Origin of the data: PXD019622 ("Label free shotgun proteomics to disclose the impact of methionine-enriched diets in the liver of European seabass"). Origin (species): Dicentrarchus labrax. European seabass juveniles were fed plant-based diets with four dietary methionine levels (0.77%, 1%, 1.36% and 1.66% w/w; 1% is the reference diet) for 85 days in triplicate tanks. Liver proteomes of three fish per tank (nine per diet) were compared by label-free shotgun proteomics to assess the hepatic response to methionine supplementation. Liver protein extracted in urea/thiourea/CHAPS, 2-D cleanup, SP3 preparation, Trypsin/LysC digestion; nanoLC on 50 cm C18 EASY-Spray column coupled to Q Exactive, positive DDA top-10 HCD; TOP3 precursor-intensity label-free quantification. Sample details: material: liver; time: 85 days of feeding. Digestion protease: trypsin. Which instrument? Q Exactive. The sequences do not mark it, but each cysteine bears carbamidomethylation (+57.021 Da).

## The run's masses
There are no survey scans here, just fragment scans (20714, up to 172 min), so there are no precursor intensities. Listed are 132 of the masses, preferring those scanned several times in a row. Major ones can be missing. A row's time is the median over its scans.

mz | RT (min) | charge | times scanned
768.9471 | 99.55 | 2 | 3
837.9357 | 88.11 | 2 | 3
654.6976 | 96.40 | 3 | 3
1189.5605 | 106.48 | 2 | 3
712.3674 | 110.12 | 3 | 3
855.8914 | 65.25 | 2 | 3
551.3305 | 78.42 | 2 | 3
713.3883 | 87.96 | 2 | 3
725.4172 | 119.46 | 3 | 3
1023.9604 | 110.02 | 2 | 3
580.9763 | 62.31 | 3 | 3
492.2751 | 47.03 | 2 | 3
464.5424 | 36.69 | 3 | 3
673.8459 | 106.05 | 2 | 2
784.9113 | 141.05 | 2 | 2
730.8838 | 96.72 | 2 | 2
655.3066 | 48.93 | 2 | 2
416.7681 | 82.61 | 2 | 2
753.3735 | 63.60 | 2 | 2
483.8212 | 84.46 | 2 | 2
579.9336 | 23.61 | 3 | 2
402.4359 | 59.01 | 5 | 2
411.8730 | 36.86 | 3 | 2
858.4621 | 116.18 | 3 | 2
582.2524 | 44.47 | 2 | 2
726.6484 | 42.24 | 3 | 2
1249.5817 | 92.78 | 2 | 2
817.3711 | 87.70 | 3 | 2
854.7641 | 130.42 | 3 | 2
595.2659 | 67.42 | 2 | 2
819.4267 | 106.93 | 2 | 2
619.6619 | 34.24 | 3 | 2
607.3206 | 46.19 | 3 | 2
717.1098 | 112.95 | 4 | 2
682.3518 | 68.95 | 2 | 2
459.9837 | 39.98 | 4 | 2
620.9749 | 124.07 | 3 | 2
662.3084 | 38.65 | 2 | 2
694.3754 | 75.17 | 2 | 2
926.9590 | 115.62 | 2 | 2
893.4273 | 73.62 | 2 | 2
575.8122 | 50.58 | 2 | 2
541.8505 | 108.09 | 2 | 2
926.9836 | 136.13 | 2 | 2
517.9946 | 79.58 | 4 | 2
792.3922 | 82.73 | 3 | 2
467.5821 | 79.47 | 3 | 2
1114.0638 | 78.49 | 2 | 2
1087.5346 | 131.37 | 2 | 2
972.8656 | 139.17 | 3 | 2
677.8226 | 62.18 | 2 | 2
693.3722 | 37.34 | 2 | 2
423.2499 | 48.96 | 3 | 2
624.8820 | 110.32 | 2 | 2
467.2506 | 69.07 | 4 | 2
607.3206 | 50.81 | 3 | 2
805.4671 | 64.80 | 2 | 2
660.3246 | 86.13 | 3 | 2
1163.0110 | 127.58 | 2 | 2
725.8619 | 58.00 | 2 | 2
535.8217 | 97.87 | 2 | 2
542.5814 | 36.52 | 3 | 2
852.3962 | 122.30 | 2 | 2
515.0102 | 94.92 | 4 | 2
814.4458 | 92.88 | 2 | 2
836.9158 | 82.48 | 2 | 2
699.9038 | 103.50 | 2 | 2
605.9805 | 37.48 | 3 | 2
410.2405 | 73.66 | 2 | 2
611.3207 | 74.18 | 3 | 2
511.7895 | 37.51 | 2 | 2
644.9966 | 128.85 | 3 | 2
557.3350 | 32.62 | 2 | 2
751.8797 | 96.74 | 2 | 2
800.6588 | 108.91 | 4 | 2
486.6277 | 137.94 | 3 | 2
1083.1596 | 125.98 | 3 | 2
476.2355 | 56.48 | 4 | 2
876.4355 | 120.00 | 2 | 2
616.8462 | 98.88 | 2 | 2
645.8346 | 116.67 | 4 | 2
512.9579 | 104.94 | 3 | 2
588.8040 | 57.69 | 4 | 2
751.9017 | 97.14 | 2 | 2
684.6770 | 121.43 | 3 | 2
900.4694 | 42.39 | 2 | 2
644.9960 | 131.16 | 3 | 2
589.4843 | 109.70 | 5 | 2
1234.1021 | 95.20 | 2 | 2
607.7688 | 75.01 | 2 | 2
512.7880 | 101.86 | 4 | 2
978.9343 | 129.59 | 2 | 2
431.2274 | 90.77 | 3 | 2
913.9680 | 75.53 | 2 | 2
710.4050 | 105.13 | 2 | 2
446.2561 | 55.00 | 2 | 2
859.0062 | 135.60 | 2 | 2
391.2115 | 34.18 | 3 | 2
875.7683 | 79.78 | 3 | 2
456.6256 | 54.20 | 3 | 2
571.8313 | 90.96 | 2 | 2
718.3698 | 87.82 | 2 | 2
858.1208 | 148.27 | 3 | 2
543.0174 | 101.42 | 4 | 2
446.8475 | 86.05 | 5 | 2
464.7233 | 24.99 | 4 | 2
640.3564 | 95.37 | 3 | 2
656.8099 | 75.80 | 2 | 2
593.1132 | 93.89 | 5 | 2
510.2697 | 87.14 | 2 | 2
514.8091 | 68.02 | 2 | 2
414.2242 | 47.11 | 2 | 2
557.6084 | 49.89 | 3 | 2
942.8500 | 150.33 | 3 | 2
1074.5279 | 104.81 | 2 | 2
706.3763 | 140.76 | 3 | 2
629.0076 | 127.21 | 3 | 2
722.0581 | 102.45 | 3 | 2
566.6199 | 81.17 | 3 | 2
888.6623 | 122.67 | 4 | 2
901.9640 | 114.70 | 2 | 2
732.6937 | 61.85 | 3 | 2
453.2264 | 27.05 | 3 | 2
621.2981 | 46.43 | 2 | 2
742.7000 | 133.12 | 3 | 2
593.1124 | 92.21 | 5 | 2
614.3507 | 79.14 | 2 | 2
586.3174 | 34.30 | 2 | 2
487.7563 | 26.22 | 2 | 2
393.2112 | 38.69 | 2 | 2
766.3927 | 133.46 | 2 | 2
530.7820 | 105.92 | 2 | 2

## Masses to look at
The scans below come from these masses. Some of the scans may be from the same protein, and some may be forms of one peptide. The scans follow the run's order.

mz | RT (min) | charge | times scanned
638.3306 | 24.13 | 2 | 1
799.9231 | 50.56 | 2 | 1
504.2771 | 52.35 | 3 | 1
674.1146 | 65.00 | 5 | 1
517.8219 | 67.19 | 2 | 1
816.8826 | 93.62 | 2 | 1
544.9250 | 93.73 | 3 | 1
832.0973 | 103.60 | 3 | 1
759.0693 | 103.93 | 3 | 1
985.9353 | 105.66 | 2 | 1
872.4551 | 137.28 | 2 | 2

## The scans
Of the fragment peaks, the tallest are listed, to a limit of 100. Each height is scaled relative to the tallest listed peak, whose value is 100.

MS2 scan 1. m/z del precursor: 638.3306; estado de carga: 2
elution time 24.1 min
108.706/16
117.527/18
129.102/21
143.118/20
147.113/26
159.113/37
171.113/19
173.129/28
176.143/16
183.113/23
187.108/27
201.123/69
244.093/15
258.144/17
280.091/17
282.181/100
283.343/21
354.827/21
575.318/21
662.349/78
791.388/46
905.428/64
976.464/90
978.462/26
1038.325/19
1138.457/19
Peptide: ISVANESSQNVK - 0.99
Protein: Endoribonuclease LACTB2 (lactb2, A0A8C4IGB7)
Peak assignments:
ion	m/z
y_1-18	129.10
internal VA-28	143.12
y_1	147.11
internal SV-28	159.11
internal VA	171.11
a_2	173.13
b_2-18	183.11
internal SV	187.11
b_2	201.12
internal NE	244.09
internal SVA	258.14
b_3-18	282.18
y_5	575.32
y_6	662.35
y_7	791.39
y_8	905.43
y_9	976.46

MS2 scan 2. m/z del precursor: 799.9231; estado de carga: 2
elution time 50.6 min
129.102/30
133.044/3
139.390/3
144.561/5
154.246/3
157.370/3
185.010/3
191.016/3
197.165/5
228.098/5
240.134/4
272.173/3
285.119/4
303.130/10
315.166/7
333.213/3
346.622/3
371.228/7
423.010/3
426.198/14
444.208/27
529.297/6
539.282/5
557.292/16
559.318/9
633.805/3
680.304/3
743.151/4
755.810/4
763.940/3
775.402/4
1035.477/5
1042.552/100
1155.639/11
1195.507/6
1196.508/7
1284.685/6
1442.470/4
Peptide: GEKEIPGLTDSTVPR - 0.90
Protein: 40S ribosomal protein S6 (rps6, A0A8C4DFK0)
Peak assignments:
ion	m/z
y_2	272.17
b_3	315.17
internal KEI	371.23
b_4-18	426.20
b_4	444.21
a_5	529.30
b_5-18	539.28
b_5	557.29
y_5	559.32
y_7	775.40
y_10	1042.55
y_11	1155.64
y_12	1284.69

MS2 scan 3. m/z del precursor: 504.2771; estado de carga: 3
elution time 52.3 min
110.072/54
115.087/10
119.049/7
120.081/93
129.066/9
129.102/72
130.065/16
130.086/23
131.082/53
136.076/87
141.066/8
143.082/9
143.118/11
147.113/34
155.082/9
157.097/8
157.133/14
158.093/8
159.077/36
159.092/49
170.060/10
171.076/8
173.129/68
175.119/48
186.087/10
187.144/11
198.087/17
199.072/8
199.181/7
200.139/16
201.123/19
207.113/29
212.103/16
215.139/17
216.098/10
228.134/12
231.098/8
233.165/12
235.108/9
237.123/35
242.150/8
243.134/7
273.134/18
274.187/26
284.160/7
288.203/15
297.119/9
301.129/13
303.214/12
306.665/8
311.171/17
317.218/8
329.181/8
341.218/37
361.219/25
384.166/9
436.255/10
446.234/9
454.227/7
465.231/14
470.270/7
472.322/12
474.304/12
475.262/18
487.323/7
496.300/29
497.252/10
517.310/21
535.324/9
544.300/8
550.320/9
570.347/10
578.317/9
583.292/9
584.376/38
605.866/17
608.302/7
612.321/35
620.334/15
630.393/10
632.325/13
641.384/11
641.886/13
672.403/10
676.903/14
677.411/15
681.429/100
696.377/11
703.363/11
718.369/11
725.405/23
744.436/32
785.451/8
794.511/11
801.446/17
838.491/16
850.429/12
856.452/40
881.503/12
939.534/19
Peptide: unidentified

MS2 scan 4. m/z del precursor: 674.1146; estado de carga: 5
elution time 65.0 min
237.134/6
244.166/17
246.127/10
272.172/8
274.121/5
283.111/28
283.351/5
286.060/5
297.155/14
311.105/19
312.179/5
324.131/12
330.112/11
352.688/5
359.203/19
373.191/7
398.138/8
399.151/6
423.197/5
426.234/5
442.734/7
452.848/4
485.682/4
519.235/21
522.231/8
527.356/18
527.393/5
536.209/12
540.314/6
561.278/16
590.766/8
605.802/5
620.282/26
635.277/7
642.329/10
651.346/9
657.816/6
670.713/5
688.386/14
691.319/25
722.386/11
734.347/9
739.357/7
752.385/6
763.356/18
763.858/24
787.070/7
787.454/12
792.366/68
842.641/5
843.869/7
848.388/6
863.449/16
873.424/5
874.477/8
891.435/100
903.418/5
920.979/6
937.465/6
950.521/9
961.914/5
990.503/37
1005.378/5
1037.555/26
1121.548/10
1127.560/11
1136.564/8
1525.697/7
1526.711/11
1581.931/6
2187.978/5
Peptide: QVSKPQAPDATHFSWCPDGEHVVTATCSPR isolated at M+1 - 0.90
Protein: Eukaryotic translation initiation factor 2A (eif2a, A0A8C4GH77)
Peak assignments:
ion	m/z
internal HV	237.13
y_2	272.17
internal SW	274.12
b_3-18	297.16
internal GEH	324.13
y_3	359.20
internal PDGE	399.15
internal GEHV	423.20
b_4-17	426.23
y_4	519.24
internal PDATH	522.23
internal PDGEH	536.21
b_5	540.31
y_5	620.28
internal PDGEHV	635.28
b_6-17	651.35
y_6	691.32
b_7-17	722.39
b_14-17^2	739.36
y_14^2	763.36
y_14^2+i	763.86
y_7	792.37
y_8-18	873.42
y_8	891.44
y_9	990.50
y_10	1127.56
y_14	1525.70
y_14+i	1526.71

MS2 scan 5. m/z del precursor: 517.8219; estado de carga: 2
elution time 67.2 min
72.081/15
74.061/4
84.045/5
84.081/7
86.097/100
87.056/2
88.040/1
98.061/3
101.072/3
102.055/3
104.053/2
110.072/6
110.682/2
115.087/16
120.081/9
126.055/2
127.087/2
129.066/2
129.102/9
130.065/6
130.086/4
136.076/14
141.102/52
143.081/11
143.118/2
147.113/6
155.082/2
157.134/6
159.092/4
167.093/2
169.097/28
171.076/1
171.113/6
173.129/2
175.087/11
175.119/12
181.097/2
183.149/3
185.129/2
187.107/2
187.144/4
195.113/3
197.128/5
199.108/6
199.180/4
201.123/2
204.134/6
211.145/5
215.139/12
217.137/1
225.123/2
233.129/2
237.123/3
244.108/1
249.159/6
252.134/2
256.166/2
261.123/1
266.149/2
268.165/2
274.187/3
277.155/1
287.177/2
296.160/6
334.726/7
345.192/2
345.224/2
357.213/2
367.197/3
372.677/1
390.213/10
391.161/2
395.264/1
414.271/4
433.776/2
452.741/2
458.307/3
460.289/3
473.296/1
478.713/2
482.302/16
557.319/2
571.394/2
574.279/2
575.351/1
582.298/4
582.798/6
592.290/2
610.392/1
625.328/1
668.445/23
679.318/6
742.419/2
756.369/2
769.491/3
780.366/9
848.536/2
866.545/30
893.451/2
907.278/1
Peptide: APPTPLLAVR - 0.99
Protein: Eukaryotic translation initiation factor 2A (eif2a, A0A8C4GH77)
Peak assignments:
ion	m/z
V immonium	72.08
T immonium	74.06
L/I immonium	86.10
a_2	141.10
internal AV-28	143.12
internal LA-28	157.13
b_2	169.10
internal AV	171.11
y_1	175.12
internal PT-18	181.10
internal PL-28	183.15
internal LA	185.13
internal PP	195.11
internal PT	199.11
internal PL	211.15
b_3	266.15
y_2	274.19
internal PPT	296.16
y_6^2	334.73
y_3	345.22
b_4	367.20
internal PLLA	395.26
y_8^2	433.78
y_4	458.31
y_9-18^2	473.30
y_9^2	482.30
y_5	571.39
y_6	668.45
y_7	769.49
y_8-18	848.54
y_8	866.55

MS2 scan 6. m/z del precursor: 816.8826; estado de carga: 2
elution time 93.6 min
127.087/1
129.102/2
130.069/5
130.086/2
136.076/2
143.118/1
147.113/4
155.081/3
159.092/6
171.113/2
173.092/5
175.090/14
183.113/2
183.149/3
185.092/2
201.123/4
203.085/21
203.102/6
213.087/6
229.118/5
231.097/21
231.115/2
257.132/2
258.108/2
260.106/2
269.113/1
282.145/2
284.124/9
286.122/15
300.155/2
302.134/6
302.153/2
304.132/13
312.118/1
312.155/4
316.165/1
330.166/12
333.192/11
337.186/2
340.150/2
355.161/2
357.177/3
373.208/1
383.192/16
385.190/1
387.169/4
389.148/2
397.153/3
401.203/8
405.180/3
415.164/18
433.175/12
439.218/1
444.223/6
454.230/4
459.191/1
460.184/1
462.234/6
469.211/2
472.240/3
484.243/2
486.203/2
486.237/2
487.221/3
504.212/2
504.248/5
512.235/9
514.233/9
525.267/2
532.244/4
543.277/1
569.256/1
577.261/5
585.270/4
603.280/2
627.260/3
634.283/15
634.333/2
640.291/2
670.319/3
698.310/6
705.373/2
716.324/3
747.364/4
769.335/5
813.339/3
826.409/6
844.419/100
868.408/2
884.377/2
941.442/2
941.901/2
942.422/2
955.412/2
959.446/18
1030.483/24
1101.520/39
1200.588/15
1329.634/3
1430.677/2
Peptide: MATEVAADPLGDEWK - 0.99
Protein: 40S ribosomal protein S6 (rps6, A0A8C4DFK0)
Peak assignments:
ion	m/z
y_1-18	129.10
y_1-17	130.09
internal VA-28	143.12
y_1	147.11
internal AT-18	155.08
W immonium	159.09
internal VA	171.11
internal AT	173.09
a_2	175.09
internal DP-28	185.09
internal EV-28	201.12
b_2	203.09
internal TE-28	203.10
internal DP	213.09
internal EV	229.12
internal TE	231.10
internal AAD	258.11
internal EVA-18	282.15
internal ADP	284.12
b_3-18	286.12
internal EVA	300.16
internal ATE	302.13
b_3	304.13
internal TEV-18	312.16
y_2-17	316.17
internal TEV	330.17
y_2	333.19
internal AADP	355.16
internal VAAD	357.18
internal DPLG	383.19
internal ATEV	401.20
a_4	405.18
b_4-18	415.16
b_4	433.18
y_3-18	444.22
y_3	462.23
a_5	504.25
internal PLGDE	512.24
b_5-18	514.23
b_5	532.24
y_4	577.26
b_6-18	585.27
b_6	603.28
y_5	634.28
internal PLGDEW	698.31
y_6	747.36
y_7-18	826.41
y_7	844.42
y_8-18	941.44
y_8-17	942.42
y_8	959.45
y_9	1030.48
y_10	1101.52
y_11	1200.59
y_12	1329.63
y_13	1430.68

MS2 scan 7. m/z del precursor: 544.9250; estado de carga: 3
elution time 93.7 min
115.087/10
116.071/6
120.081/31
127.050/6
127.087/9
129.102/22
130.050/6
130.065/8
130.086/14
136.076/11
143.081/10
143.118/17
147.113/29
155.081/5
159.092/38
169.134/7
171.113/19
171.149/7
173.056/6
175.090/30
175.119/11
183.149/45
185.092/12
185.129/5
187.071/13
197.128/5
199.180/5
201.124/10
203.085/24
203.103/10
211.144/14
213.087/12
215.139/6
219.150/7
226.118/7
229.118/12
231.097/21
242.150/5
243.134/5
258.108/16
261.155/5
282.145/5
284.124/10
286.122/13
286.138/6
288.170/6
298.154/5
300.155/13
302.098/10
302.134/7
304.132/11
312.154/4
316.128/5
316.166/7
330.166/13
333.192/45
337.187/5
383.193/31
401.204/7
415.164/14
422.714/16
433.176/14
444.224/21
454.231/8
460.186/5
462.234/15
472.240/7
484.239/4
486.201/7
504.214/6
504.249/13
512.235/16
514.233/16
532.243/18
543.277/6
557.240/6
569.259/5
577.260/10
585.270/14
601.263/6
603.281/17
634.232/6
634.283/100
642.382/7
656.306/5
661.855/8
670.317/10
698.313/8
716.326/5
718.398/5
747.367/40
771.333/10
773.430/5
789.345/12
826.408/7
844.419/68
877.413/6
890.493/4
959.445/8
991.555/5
Same neutral mass as scan 6, at another charge and at about the same time. Shared peaks include that scan's y_1, y_2, y_3, y_4, y_5, y_6, y_7 and y_8.
Peptide: MATEVAADPLGDEWK - 0.99
Protein: 40S ribosomal protein S6 (rps6, A0A8C4DFK0)
Peak assignments:
ion	m/z
internal AA-28	115.09
y_1-18	129.10
y_1-17	130.09
internal AA	143.08
internal VA-28	143.12
y_1	147.11
W immonium	159.09
internal VA	171.11
internal GD	173.06
a_2	175.09
internal PL-28	183.15
internal DP-28	185.09
internal AD	187.07
internal EV-28	201.12
b_2	203.09
internal TE-28	203.10
internal PL	211.14
internal DP	213.09
internal EV	229.12
internal TE	231.10
internal VAA	242.15
internal AAD	258.11
internal EVA-18	282.15
internal ADP	284.12
b_3-18	286.12
internal LGD	286.14
internal EVA	300.16
internal GDE	302.10
internal ATE	302.13
b_3	304.13
internal TEV-18	312.15
internal EW	316.13
y_2-17	316.17
internal TEV	330.17
y_2	333.19
internal DPLG	383.19
internal ATEV	401.20
b_4-18	415.16
y_7^2	422.71
b_4	433.18
y_3-18	444.22
y_3	462.23
a_5	504.25
internal PLGDE	512.24
b_5-18	514.23
b_5	532.24
y_4	577.26
b_6-18	585.27
b_6	603.28
y_5	634.28
b_7-18	656.31
internal PLGDEW	698.31
y_6	747.37
b_8-18	771.33
b_8	789.35
y_7-18	826.41
y_7	844.42
y_8	959.45

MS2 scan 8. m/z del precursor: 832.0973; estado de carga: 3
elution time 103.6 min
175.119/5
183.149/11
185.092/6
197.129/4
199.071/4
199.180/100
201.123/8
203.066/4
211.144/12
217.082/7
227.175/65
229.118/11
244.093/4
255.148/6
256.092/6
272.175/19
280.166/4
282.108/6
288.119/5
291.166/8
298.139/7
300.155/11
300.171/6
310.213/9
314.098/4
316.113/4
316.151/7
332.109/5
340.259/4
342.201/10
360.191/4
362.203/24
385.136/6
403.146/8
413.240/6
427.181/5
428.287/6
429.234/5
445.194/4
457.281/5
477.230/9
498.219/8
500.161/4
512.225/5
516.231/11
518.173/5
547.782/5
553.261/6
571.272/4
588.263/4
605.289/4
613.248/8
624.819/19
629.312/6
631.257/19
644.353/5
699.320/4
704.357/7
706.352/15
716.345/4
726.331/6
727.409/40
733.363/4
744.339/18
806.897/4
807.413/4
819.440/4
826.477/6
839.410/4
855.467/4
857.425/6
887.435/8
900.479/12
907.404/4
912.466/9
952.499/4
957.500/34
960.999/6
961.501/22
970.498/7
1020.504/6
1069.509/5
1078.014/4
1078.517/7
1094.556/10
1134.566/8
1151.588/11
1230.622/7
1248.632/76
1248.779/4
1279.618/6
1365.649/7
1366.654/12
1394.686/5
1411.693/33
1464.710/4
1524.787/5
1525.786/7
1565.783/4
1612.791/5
Peptide: ILLDSEADLIYPGHGPVVQDAGSK - 0.99
Protein: Endoribonuclease LACTB2 (lactb2, A0A8C4IGB7)
Peak assignments:
ion	m/z
internal PV	197.13
internal SE-18	199.07
a_2	199.18
internal LD-28	201.12
internal DS	203.07
internal SE	217.08
b_2	227.18
internal LD	229.12
internal QD	244.09
internal SEA	288.12
y_3	291.17
internal LDS-18	298.14
internal ADL	300.16
internal DSE-18	314.10
internal EAD	316.11
internal LDS	316.15
internal DSE	332.11
b_3	340.26
internal LLD	342.20
y_4	362.20
internal DSEA	403.15
internal ADLI	413.24
internal LLDS	429.23
internal LDSE	445.19
y_5	477.23
y_11^2	547.78
y_6-17	588.26
y_6	605.29
y_13^2	624.82
y_7	704.36
y_14^2	706.35
y_16^2	819.44
b_8-18	839.41
b_8	857.43
y_9	900.48
y_18^2	912.47
b_9-18	952.50
y_10	957.50
y_20^2	1020.50
y_21-17^2	1069.51
y_21^2	1078.01
y_21^2+i	1078.52
y_11	1094.56
y_22^2	1134.57
y_12	1151.59
y_13-18	1230.62
y_13	1248.63
y_14	1411.69
y_15	1524.79
y_15+i	1525.79

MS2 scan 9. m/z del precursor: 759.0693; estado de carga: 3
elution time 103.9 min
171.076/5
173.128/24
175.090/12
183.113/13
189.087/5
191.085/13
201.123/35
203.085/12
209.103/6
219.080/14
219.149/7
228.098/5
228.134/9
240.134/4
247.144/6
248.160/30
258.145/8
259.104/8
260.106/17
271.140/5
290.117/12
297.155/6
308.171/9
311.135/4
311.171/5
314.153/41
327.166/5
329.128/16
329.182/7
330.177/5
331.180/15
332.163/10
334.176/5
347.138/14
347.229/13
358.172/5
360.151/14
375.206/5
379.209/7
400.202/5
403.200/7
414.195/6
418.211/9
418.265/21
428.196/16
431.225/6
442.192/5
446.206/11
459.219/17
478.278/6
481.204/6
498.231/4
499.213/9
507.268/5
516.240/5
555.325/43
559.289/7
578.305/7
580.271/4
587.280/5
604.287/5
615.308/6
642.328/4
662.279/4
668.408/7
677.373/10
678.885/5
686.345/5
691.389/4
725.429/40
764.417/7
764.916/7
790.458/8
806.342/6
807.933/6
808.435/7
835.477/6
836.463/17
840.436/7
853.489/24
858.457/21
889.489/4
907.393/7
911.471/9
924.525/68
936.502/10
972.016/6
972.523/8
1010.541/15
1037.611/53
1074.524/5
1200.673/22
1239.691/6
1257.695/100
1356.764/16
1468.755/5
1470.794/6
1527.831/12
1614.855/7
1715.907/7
Peptide: no peptide assigned

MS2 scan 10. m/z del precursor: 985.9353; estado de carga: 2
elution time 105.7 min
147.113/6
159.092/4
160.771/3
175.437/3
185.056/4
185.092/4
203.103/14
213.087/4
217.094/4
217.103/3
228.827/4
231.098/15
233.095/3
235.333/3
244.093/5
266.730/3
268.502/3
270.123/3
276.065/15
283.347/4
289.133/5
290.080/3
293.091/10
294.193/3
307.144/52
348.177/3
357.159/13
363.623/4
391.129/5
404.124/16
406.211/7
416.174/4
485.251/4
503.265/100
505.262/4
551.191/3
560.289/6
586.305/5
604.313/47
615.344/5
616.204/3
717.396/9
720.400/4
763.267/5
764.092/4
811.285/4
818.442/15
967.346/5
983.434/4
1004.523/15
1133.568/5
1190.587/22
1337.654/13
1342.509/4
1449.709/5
Peptide: DQM[Oxidation]FVEEEEEEERKK - 0.50
Protein: Partner and localiser of BRCA2 WD40 domain-containing protein (palb2, A0A8C4HXA9), if the peptide is right
Peak assignments:
ion	m/z
y_1	147.11
b_2	244.09
b_3	391.13
y_6	818.44

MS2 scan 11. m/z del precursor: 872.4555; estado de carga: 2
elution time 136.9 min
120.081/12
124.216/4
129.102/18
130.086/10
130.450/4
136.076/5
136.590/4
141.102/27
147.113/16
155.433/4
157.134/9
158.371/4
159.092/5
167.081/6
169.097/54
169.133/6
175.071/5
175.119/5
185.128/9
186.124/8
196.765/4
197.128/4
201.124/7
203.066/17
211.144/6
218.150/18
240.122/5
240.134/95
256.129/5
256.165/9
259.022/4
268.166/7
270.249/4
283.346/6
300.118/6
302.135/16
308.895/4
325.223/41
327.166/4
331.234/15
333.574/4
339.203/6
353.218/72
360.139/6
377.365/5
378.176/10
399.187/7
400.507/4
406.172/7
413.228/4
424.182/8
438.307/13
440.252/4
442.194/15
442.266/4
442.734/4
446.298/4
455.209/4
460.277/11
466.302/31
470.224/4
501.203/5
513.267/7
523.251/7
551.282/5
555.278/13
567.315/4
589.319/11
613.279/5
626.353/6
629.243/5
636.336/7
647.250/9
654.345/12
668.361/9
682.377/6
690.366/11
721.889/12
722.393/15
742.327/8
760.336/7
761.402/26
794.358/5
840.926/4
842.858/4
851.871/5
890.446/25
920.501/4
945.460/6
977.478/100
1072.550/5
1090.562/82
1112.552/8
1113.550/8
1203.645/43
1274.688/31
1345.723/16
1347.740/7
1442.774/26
Peptide: unknown

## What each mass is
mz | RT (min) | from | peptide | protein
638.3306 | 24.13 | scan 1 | ISVANESSQNVK | lactb2
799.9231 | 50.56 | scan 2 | GEKEIPGLTDSTVPR | rps6
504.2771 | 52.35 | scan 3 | no label | -
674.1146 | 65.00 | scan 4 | QVSKPQAPDATHFSWCPDGEHVVTATCSPR isolated at M+1 | eif2a
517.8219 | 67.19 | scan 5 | APPTPLLAVR | eif2a
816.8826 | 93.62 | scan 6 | MATEVAADPLGDEWK | rps6
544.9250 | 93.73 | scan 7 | MATEVAADPLGDEWK | rps6
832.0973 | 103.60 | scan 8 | ILLDSEADLIYPGHGPVVQDAGSK | lactb2
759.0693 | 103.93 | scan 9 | no label | -
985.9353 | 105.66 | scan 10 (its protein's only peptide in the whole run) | DQM[Oxidation]FVEEEEEEERKK (only a guess) | palb2, if the peptide is right (rests on one peptide)
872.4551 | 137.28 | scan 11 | no label | -

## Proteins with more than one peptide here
- Scans 1 and 8: 2 peptides of Endoribonuclease LACTB2 (lactb2, A0A8C4IGB7). These scans cover residues 183-206 and 271-282 of its 287 residues.
- Scans 2, 6 and 7: 2 peptides of 40S ribosomal protein S6 (rps6, A0A8C4DFK0). These scans cover residues 32-46 and 117-131 of its 249 residues.
- Scans 4 and 5: 2 peptides of Eukaryotic translation initiation factor 2A (eif2a, A0A8C4GH77). These scans cover residues 2-11 and 350-379 of its 845 residues.